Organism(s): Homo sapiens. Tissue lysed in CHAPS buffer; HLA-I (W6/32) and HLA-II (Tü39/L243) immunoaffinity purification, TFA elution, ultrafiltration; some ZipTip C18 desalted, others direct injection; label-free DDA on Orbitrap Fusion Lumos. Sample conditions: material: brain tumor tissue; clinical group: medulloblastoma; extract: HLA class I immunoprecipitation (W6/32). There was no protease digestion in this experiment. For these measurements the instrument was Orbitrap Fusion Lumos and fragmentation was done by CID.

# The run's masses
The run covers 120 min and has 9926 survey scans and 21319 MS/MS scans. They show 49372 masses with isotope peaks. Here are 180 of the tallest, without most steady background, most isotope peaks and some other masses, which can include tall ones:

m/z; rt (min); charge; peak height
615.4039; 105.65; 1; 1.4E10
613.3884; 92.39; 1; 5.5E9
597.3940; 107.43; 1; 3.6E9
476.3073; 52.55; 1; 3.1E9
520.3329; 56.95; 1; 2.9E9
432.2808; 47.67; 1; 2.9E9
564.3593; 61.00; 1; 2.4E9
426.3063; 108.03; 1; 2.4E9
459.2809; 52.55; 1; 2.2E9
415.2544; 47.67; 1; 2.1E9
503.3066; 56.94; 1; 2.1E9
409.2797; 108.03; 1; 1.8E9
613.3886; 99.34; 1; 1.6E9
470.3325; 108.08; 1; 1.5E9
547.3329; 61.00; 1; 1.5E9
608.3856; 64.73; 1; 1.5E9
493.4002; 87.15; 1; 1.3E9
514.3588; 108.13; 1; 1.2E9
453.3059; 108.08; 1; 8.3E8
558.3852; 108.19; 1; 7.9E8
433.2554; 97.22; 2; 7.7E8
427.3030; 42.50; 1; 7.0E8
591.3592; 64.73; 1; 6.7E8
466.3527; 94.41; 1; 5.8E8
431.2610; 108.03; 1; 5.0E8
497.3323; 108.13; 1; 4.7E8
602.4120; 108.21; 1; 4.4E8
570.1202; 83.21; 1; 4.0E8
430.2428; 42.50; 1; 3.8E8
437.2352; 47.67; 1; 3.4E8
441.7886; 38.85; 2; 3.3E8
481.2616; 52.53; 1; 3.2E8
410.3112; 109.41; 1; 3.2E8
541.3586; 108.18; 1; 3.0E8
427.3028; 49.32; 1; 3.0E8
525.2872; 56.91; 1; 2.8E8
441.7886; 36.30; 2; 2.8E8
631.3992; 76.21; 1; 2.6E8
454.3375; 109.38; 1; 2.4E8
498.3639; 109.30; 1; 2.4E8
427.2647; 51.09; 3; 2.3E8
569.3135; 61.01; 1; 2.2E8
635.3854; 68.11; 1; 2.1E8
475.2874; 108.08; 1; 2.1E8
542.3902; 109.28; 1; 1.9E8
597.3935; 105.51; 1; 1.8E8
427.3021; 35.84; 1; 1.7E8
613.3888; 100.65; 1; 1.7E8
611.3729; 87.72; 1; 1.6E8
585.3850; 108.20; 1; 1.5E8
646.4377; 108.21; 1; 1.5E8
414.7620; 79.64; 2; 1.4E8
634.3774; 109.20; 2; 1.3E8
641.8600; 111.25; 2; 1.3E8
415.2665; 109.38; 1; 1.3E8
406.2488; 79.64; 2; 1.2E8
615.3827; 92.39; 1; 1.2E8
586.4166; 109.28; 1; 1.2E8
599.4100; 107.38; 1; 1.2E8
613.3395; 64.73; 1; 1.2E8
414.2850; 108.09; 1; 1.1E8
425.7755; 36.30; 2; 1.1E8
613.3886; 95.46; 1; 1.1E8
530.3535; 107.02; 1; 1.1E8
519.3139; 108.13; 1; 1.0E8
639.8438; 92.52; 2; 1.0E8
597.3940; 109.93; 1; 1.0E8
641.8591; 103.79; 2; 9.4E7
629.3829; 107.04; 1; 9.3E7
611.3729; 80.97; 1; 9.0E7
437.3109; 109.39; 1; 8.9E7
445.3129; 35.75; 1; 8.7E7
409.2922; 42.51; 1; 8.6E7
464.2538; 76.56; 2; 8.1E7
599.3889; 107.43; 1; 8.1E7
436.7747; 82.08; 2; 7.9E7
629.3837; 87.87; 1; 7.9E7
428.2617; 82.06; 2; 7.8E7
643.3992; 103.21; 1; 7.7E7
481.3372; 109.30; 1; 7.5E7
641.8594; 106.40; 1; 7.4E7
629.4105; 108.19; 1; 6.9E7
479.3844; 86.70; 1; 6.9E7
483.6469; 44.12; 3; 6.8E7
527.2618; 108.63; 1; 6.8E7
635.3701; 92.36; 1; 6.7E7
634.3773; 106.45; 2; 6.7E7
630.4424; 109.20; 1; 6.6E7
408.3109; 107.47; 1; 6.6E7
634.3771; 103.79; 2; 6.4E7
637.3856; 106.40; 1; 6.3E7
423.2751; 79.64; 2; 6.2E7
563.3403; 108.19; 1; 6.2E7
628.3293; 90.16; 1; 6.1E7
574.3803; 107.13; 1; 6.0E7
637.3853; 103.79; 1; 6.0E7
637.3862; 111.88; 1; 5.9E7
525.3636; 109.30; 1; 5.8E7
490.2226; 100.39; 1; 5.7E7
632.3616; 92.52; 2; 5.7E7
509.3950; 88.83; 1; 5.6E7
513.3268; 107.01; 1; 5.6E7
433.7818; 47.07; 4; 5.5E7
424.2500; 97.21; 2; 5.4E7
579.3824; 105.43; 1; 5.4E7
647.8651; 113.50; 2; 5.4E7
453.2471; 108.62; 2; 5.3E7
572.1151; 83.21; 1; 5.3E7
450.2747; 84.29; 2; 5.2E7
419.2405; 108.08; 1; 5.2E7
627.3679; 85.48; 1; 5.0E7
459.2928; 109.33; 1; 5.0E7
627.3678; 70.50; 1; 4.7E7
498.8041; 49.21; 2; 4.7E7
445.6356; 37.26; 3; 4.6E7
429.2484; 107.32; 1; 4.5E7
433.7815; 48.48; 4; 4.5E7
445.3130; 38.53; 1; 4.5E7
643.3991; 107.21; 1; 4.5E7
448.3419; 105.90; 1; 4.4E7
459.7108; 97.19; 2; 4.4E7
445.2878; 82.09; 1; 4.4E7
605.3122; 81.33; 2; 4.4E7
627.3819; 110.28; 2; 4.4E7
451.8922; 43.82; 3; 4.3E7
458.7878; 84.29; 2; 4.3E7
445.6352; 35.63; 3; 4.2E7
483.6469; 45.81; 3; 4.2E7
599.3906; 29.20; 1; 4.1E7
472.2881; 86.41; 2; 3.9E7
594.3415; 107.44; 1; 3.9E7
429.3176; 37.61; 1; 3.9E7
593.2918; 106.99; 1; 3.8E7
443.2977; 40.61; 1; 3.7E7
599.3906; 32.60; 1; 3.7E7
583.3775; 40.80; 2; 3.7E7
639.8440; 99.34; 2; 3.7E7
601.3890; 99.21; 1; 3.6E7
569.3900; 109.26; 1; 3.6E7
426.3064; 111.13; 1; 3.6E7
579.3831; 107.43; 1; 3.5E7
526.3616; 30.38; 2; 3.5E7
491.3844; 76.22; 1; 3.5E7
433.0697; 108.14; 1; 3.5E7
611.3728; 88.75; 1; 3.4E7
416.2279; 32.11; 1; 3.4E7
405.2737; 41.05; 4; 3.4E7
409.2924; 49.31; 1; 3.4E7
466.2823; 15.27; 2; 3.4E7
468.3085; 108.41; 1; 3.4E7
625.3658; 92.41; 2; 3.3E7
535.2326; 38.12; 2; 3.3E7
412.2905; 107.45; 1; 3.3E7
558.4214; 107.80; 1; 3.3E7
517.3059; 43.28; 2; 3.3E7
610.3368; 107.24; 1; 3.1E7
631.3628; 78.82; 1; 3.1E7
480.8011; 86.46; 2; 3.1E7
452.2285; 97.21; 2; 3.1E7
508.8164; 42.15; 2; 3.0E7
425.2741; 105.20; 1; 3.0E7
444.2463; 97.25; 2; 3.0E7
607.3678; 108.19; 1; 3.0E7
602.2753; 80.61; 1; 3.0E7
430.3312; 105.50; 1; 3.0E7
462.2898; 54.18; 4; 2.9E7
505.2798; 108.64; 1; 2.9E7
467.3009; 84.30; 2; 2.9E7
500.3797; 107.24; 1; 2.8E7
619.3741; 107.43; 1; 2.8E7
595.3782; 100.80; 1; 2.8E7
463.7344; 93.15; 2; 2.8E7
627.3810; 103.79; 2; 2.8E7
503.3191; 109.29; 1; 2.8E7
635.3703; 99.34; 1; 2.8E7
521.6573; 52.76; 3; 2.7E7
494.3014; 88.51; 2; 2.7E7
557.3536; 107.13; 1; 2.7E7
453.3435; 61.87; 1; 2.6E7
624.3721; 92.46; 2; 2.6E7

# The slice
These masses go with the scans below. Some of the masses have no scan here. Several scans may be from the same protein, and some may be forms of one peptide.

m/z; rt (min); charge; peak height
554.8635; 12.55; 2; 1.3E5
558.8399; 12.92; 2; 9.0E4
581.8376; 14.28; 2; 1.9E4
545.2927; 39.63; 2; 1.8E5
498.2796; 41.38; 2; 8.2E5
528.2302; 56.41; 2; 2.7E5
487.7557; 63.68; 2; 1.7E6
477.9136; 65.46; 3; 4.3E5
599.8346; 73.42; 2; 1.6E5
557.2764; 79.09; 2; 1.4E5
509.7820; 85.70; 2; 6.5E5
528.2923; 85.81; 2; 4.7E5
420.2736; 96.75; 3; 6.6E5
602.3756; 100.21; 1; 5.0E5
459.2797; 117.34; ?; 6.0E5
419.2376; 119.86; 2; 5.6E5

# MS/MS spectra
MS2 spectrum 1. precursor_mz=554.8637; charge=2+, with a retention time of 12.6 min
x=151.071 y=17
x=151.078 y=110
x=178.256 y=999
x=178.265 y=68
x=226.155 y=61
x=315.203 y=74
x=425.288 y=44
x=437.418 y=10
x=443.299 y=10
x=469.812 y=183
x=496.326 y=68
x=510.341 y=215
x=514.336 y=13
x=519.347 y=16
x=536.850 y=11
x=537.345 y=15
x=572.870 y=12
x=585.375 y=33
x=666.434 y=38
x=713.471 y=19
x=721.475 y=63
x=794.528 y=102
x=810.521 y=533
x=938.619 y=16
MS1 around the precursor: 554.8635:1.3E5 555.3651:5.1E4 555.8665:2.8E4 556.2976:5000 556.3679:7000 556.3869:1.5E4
Peak labels:
* 226.16 = KP internal
* 315.20 = y(3)
* 425.29 = y(4)-H2O
* 443.30 = y(4)
* 469.81 = y(9)++
* 496.33 = PKAAK internal
* 510.34 = b(10)++
* 514.34 = y(5)
* 519.35 = y(10)++
* 585.38 = y(6)
* 666.43 = b(7)
* 713.47 = y(7)
* 794.53 = b(8)
* 810.52 = y(8)
* 938.62 = y(9)
Best hit: AVKPKAAKPKA (firm)
Protein: Histone H1.5 (H1-5, P16401)

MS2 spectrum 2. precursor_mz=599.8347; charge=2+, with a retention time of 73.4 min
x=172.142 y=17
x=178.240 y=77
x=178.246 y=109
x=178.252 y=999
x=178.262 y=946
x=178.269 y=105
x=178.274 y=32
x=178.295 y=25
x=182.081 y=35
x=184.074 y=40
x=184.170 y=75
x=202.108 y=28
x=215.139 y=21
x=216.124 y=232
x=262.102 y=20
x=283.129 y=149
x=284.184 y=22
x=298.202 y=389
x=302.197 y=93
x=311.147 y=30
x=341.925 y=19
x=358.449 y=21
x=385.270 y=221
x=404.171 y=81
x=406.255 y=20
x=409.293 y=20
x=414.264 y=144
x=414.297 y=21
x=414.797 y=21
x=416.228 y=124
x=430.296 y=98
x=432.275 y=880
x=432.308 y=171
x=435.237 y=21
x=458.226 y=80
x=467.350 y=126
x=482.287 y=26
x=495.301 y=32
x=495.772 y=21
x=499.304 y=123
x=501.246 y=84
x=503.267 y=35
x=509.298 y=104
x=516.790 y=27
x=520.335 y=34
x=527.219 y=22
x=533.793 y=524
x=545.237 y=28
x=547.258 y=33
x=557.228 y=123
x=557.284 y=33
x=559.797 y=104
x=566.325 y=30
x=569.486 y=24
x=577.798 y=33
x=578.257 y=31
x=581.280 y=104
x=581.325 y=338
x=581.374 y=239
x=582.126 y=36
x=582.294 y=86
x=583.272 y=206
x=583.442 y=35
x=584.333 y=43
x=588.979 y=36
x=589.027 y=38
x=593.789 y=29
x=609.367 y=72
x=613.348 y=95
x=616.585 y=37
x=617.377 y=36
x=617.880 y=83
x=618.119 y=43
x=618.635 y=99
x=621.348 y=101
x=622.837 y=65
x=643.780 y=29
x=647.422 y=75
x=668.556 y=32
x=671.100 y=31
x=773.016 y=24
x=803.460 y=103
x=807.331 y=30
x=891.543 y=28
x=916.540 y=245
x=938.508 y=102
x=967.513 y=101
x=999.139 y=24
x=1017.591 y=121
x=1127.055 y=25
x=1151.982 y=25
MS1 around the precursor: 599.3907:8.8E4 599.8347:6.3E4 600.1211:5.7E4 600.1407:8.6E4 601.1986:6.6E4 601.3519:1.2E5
Peak labels:
* 182.08 = y(1)
* 283.13 = y(2)
* 509.30 = b(8)++
* 582.29 = y(4)
* 617.38 = b(5)
* 803.46 = b(6)
* 916.54 = b(7)
* 938.51 = y(7)
* 1017.59 = b(8)
Best hit: FISRIWLTY (good)
Protein: Cysteine protease ATG4C (ATG4C, Q96DT6)

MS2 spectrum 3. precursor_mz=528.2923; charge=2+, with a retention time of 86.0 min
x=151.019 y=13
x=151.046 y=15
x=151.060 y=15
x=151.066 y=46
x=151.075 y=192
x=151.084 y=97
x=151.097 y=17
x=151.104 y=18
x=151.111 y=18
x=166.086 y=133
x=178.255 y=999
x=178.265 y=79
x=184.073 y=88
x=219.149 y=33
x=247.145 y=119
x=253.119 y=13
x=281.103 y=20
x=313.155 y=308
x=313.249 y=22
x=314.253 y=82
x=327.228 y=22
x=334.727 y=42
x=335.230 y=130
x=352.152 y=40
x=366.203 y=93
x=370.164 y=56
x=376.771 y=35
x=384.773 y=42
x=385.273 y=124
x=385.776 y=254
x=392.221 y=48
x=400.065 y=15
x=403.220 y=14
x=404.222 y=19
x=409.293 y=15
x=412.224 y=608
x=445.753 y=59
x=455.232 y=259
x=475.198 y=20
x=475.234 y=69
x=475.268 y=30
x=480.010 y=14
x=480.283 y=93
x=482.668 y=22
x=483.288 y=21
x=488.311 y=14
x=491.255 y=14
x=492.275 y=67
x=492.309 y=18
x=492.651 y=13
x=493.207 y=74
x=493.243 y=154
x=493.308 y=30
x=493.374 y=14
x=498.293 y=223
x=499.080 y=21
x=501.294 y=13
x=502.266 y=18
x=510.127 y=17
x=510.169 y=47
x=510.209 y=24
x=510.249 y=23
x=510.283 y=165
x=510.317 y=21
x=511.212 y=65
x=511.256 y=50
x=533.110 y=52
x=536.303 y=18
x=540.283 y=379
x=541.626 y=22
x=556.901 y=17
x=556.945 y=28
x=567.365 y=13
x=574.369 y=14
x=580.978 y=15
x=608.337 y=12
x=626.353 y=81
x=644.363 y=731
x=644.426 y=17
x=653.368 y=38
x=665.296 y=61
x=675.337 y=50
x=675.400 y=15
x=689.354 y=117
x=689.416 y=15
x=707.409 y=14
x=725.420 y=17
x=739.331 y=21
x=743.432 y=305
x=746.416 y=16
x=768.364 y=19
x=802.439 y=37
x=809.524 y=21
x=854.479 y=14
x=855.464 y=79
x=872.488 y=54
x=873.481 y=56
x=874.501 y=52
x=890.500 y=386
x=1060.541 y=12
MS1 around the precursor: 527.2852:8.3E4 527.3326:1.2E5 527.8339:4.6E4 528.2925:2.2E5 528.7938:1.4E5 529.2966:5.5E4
Peak labels:
* 166.09 = y(1)
* 313.16 = y(2)
* 403.22 = b(4)
* 412.22 = y(3)
* 498.29 = b(5)-H2O
* 540.28 = y(4)
* 626.35 = b(6)-H2O
* 644.36 = b(6)
* 653.37 = y(5)
* 725.42 = b(7)-H2O
* 743.43 = b(7)
* 872.49 = b(8)-H2O
* 873.48 = b(8)-NH3
* 890.50 = b(8)
Best hit: LTSTLQVFF (firm)
Protein: Protein AAR2 homolog (AAR2, Q9Y312)

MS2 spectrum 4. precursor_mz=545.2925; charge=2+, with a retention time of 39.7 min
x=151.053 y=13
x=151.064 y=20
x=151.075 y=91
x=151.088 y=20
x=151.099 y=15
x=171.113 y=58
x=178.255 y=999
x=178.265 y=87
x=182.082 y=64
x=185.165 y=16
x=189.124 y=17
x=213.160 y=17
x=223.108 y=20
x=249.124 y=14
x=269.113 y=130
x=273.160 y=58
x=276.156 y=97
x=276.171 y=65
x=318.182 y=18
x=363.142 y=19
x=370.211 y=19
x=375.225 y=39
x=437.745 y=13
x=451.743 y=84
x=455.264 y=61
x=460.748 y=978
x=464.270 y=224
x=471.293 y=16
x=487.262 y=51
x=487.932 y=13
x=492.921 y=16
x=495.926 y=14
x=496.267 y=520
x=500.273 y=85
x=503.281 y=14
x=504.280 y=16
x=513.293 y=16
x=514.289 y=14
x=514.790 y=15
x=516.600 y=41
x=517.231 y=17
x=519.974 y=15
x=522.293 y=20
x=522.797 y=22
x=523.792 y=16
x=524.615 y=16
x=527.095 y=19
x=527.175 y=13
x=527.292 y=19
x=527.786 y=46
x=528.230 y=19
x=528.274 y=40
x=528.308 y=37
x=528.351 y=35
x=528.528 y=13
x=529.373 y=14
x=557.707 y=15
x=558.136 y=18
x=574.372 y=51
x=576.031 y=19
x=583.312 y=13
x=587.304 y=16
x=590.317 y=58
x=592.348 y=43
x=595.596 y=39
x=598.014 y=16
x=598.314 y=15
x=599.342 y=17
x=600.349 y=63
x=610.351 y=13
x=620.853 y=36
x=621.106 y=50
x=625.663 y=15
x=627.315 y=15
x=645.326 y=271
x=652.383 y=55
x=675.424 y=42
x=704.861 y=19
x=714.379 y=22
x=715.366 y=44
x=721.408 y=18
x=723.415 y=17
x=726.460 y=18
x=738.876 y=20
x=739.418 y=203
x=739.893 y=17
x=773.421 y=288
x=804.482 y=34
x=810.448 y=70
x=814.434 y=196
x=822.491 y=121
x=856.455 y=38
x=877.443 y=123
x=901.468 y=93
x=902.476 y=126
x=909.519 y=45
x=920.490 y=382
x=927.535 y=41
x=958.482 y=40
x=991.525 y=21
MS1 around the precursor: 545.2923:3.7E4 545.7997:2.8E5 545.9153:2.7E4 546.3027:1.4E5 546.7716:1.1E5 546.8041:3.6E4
Peak labels:
* 189.12 = y(2)
* 276.16 = y(3)
* 375.23 = y(4)
* 500.27 = b(4)
* 503.28 = y(5)
* 587.30 = b(5)
* 590.32 = y(6)
* 715.37 = b(6)
* 814.43 = b(7)
* 901.47 = b(8)
* 958.48 = b(9)
Best hit: KELESQVSGL (good)
Protein: Ribosome-binding protein 1 (RRBP1, Q9P2E9)
Probably mixed in: VAFKKTFSY (2+), giving b(2) 171.11, y(1) 182.08, y(2) 269.11, b(3) 318.18, y(4) 517.23, b(5) 574.37, y(5) 645.33, b(6) 675.42, y(6) 773.42, b(7) 822.49, b(8) 909.52, y(7) 920.49, y(8) 991.53

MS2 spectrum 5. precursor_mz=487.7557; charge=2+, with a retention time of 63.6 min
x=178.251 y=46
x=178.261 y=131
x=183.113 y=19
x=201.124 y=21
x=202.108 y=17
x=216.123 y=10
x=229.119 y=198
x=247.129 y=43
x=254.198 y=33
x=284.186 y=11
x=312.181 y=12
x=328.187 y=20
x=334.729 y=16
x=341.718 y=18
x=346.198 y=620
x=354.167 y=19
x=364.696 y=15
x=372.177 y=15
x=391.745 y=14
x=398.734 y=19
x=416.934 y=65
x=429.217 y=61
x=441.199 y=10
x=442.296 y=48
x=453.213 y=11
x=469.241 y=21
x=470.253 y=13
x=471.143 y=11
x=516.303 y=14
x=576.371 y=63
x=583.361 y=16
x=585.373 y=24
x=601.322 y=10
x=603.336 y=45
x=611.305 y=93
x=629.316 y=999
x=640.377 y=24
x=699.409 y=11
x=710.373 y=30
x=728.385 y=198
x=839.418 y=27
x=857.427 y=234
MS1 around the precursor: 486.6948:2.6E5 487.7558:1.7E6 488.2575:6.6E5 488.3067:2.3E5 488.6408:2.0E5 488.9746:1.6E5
Peak labels:
* 183.11 = IS-H2O internal
* 201.12 = IS internal
* 229.12 = y(2)-H2O
* 247.13 = y(2)
* 328.19 = y(3)-H2O
* 346.20 = y(3)
* 354.17 = b(3)-H2O
* 372.18 = b(3)
* 441.20 = b(4)-H2O
* 516.30 = y(5)
* 601.32 = a(6)
* 603.34 = y(6)
* 611.31 = b(6)-H2O
* 629.32 = b(6)
* 710.37 = b(7)-H2O
* 728.39 = b(7)
* 839.42 = b(8)-H2O
* 857.43 = b(8)
Best hit: EEISGIVEV (firm)
Protein: Replication protein A 14 kDa subunit (RPA3, P35244)

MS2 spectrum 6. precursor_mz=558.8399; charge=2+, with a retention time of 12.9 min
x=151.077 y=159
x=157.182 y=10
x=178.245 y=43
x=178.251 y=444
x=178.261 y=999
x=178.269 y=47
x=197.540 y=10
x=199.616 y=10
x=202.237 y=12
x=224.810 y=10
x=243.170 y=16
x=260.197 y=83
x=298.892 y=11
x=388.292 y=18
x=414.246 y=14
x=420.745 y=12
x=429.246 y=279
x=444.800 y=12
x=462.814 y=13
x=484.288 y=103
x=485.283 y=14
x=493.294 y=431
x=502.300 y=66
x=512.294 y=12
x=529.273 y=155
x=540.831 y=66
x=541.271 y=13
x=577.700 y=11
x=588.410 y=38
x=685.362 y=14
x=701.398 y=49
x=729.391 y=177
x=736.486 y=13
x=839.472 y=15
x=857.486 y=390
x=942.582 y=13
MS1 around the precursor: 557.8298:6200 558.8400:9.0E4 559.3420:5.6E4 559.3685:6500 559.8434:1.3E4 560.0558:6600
Peak labels:
* 243.17 = y(2)-NH3
* 260.20 = y(2)
* 388.29 = y(3)
* 414.25 = b(3)
* 429.25 = b(7)++
* 484.29 = b(8)-H2O++
* 493.29 = b(8)++
* 529.27 = b(4)
* 588.41 = y(5)
* 701.40 = a(6)
* 729.39 = b(6)
* 839.47 = b(7)-H2O
* 857.49 = b(7)
Best hit: REKDTVKKL (firm)
Protein: Ribosome-binding protein 1 (RRBP1, Q9P2E9)

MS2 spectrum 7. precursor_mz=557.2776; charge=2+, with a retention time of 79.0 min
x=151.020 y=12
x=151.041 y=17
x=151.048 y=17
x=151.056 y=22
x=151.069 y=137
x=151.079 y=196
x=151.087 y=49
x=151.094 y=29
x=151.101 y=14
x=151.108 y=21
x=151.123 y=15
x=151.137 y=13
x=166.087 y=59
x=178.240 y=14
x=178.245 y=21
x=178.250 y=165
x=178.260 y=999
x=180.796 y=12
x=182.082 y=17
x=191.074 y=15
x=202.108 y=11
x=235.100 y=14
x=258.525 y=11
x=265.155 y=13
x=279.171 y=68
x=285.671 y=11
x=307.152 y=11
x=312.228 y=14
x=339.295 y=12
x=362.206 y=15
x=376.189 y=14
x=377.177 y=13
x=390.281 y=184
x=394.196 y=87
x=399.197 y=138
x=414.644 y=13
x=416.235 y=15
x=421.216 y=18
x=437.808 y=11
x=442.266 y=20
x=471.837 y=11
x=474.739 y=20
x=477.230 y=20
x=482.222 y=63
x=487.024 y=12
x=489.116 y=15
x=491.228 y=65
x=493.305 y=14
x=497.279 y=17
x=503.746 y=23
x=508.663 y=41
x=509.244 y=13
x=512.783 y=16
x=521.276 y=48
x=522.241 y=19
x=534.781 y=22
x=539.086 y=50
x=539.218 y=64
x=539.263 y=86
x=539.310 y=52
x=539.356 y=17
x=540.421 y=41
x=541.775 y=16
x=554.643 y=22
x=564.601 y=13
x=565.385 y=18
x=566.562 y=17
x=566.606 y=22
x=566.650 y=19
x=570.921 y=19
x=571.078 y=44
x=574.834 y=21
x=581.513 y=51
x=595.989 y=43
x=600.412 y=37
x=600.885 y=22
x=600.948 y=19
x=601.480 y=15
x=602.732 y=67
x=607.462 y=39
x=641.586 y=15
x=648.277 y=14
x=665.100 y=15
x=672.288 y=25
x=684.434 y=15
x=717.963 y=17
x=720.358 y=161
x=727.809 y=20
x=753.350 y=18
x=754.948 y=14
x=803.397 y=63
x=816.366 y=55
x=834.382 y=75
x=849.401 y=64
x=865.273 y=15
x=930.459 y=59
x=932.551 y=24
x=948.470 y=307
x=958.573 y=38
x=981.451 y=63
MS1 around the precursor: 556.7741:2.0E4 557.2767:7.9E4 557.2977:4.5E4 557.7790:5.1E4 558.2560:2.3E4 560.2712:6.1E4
Peak labels:
* 166.09 = y(1)
* 265.16 = y(2)
* 376.19 = y(3)-H2O
* 394.20 = y(3)
* 442.27 = b(4)
* 672.29 = y(5)
* 720.36 = b(6)
* 849.40 = b(7)
* 930.46 = b(8)-H2O
* 948.47 = b(8)
Best hit: ISIQDYEVF (firm)
Protein: Interferon-induced protein 44 (IFI44, Q8TCB0)

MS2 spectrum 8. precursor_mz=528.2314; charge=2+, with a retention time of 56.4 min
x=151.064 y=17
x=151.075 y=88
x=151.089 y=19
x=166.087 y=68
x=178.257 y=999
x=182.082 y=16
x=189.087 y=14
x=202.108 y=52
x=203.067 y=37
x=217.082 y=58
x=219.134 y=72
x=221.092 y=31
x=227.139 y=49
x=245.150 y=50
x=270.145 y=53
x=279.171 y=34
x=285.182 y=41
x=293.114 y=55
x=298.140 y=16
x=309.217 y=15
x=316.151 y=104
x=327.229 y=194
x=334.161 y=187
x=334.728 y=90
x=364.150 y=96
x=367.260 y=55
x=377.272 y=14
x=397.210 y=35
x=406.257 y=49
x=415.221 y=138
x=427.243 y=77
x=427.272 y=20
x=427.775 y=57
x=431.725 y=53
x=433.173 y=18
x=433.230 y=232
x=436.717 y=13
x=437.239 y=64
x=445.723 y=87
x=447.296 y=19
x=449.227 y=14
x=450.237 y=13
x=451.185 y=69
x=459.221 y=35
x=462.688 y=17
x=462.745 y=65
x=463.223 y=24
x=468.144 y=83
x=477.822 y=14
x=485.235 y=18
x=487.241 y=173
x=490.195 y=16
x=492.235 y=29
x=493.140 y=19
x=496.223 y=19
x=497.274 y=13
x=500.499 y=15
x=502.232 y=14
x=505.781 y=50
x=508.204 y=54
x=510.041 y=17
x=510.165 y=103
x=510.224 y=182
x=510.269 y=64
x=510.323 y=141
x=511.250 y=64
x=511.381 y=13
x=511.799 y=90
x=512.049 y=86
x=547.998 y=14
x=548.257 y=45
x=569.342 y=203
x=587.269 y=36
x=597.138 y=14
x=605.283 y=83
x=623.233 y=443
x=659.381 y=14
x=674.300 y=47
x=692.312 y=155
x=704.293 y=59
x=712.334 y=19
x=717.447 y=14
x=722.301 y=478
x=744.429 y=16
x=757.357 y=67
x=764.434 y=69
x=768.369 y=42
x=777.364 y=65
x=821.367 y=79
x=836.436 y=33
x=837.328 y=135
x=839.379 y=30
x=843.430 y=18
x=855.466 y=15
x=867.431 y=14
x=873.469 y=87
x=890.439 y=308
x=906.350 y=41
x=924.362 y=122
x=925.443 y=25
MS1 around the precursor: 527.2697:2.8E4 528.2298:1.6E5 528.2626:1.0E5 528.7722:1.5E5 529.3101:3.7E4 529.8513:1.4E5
Peak labels:
* 189.09 = a(2)
* 217.08 = b(2)
* 219.13 = y(2)
* 316.15 = y(3)-H2O
* 334.16 = y(3)
* 364.15 = b(3)
* 415.22 = y(4)-H2O
* 433.17 = b(4)-H2O
* 433.23 = y(4)
* 451.19 = b(4)
* 490.20 = b(5)-H2O
* 508.20 = b(5)
* 548.26 = y(5)
* 587.27 = y(6)-H2O
* 605.28 = y(6)
* 623.23 = b(6)
* 674.30 = y(7)-H2O
* 692.31 = y(7)
* 704.29 = b(7)-H2O
* 722.30 = b(7)
* 821.37 = y(8)-H2O
* 837.33 = b(8)
* 839.38 = y(8)
* 906.35 = b(9)-H2O
* 924.36 = b(9)
Best hit: SEFSGDVDSL (firm)
Protein: Cold shock domain-containing protein E1 (CSDE1, O75534)

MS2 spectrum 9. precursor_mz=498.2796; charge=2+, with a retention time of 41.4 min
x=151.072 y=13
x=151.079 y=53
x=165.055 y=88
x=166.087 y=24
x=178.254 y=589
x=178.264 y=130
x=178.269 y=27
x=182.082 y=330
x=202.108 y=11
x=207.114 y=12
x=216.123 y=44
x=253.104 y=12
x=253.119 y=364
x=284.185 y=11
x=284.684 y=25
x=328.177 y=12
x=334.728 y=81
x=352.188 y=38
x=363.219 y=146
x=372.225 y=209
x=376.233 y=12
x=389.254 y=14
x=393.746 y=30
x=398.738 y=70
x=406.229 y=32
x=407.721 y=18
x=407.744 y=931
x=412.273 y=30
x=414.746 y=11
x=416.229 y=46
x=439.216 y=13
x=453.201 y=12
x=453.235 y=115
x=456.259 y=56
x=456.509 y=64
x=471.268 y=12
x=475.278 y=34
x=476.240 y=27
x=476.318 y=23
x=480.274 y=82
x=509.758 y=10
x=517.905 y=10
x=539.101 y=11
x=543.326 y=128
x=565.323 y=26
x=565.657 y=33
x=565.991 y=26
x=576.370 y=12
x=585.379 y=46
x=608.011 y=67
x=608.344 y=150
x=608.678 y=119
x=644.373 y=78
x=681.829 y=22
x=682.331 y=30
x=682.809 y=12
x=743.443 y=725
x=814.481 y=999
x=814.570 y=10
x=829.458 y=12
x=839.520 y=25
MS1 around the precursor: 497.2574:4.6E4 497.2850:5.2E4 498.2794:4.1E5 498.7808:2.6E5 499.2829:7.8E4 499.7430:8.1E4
Peak labels:
* 182.08 = y(1)
* 253.12 = y(2)
* 352.19 = y(3)
* 363.22 = b(7)-H2O++
* 372.23 = b(7)++
* 398.74 = b(8)-H2O++
* 407.74 = b(8)++
* 453.24 = y(4)
* 543.33 = b(5)
* 644.37 = b(6)
* 743.44 = b(7)
* 814.48 = b(8)
Best hit: RSVTVTVAY (firm)
Protein: Dual specificity protein phosphatase 6 (DUSP6, Q16828) (or a close relative)

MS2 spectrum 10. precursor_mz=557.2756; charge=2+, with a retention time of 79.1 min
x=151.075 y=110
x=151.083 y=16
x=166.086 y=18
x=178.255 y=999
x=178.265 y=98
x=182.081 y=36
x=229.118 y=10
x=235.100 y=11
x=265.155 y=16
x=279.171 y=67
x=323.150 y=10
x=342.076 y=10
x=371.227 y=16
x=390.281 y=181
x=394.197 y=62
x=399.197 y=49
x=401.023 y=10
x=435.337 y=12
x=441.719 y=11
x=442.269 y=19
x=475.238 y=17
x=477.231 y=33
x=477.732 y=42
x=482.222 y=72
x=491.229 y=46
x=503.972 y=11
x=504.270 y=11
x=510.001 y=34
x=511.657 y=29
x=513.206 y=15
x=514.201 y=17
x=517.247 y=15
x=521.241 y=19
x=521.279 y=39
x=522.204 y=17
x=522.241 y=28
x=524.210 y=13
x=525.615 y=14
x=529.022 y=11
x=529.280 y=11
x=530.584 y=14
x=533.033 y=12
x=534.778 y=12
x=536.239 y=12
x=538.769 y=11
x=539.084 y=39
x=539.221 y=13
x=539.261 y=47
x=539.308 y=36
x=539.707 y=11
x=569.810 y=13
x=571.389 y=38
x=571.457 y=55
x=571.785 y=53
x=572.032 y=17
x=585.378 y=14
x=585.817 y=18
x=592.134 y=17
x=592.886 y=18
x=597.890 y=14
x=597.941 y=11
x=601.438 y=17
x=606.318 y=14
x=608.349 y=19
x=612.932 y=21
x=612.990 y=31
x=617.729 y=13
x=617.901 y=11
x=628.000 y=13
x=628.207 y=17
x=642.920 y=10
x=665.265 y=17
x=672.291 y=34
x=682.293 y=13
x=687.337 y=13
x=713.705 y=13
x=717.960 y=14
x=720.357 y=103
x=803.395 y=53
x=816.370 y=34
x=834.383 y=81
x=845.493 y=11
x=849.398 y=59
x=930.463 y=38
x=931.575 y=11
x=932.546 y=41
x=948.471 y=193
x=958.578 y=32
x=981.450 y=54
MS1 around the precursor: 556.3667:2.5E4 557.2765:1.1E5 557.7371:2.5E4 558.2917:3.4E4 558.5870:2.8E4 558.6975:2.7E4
Same precursor as scan 7 and at about the same time. The peaks in common include that scan's b(4), b(6), b(7), b(8), y(1), y(2), y(3) and y(5).
Peak labels:
* 166.09 = y(1)
* 265.16 = y(2)
* 394.20 = y(3)
* 442.27 = b(4)
* 672.29 = y(5)
* 720.36 = b(6)
* 849.40 = b(7)
* 930.46 = b(8)-H2O
* 948.47 = b(8)
Best hit: ISIQDYEVF (good)
Protein: Interferon-induced protein 44 (IFI44, Q8TCB0)

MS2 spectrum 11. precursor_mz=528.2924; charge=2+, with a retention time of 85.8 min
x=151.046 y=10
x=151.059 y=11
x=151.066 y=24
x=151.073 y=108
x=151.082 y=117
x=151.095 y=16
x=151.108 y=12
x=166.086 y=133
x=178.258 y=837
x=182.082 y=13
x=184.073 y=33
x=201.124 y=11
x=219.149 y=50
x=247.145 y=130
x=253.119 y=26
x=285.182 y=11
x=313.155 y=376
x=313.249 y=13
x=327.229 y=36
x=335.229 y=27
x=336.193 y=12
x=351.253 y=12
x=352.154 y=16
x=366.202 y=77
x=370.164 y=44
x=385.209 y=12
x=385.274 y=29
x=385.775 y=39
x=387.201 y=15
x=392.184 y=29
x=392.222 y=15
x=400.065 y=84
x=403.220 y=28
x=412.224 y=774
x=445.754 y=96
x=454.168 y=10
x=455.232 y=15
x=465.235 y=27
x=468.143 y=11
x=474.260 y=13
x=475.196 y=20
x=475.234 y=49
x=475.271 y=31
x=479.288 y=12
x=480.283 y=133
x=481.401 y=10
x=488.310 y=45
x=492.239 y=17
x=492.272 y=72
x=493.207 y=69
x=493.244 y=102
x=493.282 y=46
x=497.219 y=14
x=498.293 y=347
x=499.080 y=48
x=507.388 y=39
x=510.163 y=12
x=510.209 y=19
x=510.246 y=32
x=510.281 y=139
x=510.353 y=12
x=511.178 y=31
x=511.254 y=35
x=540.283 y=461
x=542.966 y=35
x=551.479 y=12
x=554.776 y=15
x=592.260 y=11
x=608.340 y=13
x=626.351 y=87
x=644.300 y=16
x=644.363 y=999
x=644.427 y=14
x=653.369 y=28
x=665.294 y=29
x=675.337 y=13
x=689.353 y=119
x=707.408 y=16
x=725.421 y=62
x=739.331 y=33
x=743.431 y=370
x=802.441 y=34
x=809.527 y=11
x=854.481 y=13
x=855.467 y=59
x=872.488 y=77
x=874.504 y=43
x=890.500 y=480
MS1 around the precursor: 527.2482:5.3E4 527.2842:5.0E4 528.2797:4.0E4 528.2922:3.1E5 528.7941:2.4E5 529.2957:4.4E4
The same precursor as scan 3 and at about the same time. The peaks in common include that scan's b(6), b(7), b(8), y(1), y(2), y(3), y(4) and y(5).
Peak labels:
* 166.09 = y(1)
* 219.15 = VF-CO internal
* 247.15 = VF internal
* 313.16 = y(2)
* 385.21 = b(4)-H2O
* 403.22 = b(4)
* 412.22 = y(3)
* 498.29 = b(5)-H2O
* 540.28 = y(4)
* 626.35 = b(6)-H2O
* 644.36 = b(6)
* 653.37 = y(5)
* 725.42 = b(7)-H2O
* 743.43 = b(7)
* 872.49 = b(8)-H2O
* 890.50 = b(8)
Best hit: LTSTLQVFF (firm)
Protein: Protein AAR2 homolog (AAR2, Q9Y312)

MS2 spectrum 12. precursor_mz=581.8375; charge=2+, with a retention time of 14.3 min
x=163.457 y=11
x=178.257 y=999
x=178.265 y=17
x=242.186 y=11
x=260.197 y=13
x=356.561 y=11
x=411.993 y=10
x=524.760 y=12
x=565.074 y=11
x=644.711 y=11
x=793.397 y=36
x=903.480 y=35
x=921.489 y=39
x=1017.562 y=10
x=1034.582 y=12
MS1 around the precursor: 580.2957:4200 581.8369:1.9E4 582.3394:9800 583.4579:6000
Peak labels:
* 242.19 = b(2)
* 260.20 = y(2)
* 793.40 = y(7)
* 903.48 = b(8)
* 921.49 = y(8)
* 1034.58 = y(9)
Best hit: KLKSTESELK (good)
Protein: DNA repair protein RAD50 (RAD50, Q92878)

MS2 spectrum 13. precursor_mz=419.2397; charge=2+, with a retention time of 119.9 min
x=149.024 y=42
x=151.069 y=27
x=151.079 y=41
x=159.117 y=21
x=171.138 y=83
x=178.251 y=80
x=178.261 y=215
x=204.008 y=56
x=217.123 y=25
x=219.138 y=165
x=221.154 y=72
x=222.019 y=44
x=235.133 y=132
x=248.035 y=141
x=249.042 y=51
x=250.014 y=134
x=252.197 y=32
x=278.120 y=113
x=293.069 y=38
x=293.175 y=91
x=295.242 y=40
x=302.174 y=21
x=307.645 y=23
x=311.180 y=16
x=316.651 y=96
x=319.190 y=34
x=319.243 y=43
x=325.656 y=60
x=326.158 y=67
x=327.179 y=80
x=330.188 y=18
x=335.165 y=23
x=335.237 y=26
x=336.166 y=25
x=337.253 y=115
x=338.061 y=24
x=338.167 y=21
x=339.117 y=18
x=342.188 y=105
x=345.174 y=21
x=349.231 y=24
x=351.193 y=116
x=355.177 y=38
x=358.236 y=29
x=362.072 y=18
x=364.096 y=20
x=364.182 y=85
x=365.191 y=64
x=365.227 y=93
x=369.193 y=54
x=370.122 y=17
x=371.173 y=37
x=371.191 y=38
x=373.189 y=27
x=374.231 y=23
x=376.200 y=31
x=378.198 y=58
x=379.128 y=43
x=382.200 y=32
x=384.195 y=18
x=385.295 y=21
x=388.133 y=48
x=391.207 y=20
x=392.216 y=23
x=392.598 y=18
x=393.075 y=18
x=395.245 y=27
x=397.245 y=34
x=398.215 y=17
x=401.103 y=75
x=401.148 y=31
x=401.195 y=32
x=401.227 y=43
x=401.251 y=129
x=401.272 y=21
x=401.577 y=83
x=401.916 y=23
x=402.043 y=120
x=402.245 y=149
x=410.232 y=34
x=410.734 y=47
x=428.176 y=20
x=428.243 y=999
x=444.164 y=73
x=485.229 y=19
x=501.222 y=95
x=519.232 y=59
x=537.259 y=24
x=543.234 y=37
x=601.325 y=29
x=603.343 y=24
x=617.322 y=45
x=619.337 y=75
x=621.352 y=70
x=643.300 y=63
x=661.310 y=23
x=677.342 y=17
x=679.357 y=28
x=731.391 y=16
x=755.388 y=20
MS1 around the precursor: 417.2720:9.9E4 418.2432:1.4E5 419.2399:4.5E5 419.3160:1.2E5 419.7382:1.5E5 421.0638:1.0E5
Peak labels: no assignments
Best hit: not identified

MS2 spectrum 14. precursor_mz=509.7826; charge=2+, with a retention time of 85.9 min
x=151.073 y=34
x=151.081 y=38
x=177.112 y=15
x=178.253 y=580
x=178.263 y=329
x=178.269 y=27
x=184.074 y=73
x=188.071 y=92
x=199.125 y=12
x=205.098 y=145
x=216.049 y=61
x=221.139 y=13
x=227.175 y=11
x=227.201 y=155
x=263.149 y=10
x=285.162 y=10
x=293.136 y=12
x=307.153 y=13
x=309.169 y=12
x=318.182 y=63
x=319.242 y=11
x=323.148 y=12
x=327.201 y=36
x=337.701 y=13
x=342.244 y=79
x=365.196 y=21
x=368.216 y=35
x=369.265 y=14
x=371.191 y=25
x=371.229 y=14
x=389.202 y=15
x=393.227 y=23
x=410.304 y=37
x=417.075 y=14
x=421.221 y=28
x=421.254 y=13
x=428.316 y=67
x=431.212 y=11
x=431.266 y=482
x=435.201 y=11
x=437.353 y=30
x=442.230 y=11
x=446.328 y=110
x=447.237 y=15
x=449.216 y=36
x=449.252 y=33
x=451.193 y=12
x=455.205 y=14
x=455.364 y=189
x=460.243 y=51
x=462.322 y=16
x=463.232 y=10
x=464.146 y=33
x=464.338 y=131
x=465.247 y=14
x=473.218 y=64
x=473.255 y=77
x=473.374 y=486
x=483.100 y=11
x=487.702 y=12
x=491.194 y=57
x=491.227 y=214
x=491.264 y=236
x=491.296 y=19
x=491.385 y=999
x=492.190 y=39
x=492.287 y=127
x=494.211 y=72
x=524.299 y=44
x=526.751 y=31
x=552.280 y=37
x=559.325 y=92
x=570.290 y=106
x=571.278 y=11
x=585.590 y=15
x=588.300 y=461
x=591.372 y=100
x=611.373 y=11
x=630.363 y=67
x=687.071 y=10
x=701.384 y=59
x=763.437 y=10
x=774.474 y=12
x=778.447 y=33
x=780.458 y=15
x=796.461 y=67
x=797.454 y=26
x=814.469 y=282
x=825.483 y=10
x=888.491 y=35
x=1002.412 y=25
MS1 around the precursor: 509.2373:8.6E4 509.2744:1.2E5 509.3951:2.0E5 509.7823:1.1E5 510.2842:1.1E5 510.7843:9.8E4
Peak labels:
* 205.10 = y(1)
* 318.18 = y(2)
* 371.19 = b(4)-H2O
* 389.20 = b(4)
* 431.27 = y(3)
* 442.23 = b(5)-H2O
* 460.24 = b(5)
* 559.33 = y(4)
* 570.29 = b(6)-H2O
* 571.28 = b(6)-NH3
* 588.30 = b(6)
* 630.36 = y(5)
* 701.38 = b(7)
* 796.46 = b(8)-H2O
* 814.47 = b(8)
Best hit: TSSIAQLLW (firm)
Protein: Rho guanine nucleotide exchange factor 40 (ARHGEF40, Q8TER5)

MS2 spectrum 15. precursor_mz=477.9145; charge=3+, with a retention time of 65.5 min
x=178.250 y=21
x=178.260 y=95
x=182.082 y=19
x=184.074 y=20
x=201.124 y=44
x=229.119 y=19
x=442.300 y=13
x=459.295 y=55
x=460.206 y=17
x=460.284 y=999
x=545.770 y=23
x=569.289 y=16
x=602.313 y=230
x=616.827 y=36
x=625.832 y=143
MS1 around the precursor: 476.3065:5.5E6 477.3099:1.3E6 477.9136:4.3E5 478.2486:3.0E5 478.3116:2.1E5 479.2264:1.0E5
Peak labels:
* 182.08 = y(1)
* 201.12 = a(2)
* 229.12 = b(2)
* 545.77 = y(8)++
* 569.29 = b(9)++
* 602.31 = y(9)++
* 616.83 = b(10)-H2O++
* 625.83 = b(10)++
Best hit: DLLREPEHFLY (good)
Protein: Protein prune homolog 2 (PRUNE2, Q8WUY3)

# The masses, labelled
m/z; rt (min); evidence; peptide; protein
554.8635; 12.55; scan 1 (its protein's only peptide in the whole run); AVKPKAAKPKA; H1-5 (rests on one peptide)
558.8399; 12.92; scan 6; REKDTVKKL; RRBP1
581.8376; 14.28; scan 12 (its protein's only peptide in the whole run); KLKSTESELK; RAD50 (rests on one peptide)
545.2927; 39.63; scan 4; KELESQVSGL; RRBP1
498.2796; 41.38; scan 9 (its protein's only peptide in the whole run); RSVTVTVAY; DUSP6 (or a close relative) (rests on one peptide)
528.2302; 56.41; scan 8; SEFSGDVDSL; CSDE1
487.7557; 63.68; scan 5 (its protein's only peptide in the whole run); EEISGIVEV; RPA3 (rests on one peptide)
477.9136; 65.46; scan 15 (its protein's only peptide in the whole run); DLLREPEHFLY; PRUNE2 (rests on one peptide)
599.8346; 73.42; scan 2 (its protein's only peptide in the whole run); FISRIWLTY; ATG4C (rests on one peptide)
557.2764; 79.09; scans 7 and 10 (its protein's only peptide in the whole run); ISIQDYEVF; IFI44 (rests on one peptide)
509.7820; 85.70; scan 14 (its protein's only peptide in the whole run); TSSIAQLLW; ARHGEF40 (rests on one peptide)
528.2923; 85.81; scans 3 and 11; LTSTLQVFF; AAR2
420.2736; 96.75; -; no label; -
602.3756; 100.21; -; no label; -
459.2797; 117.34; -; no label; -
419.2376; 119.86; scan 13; no label; -

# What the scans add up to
- Scans 4 and 6: 2 peptides of Ribosome-binding protein 1 (RRBP1, Q9P2E9). These scans cover residues 990-999 and 1383-1391 of its 1410 residues.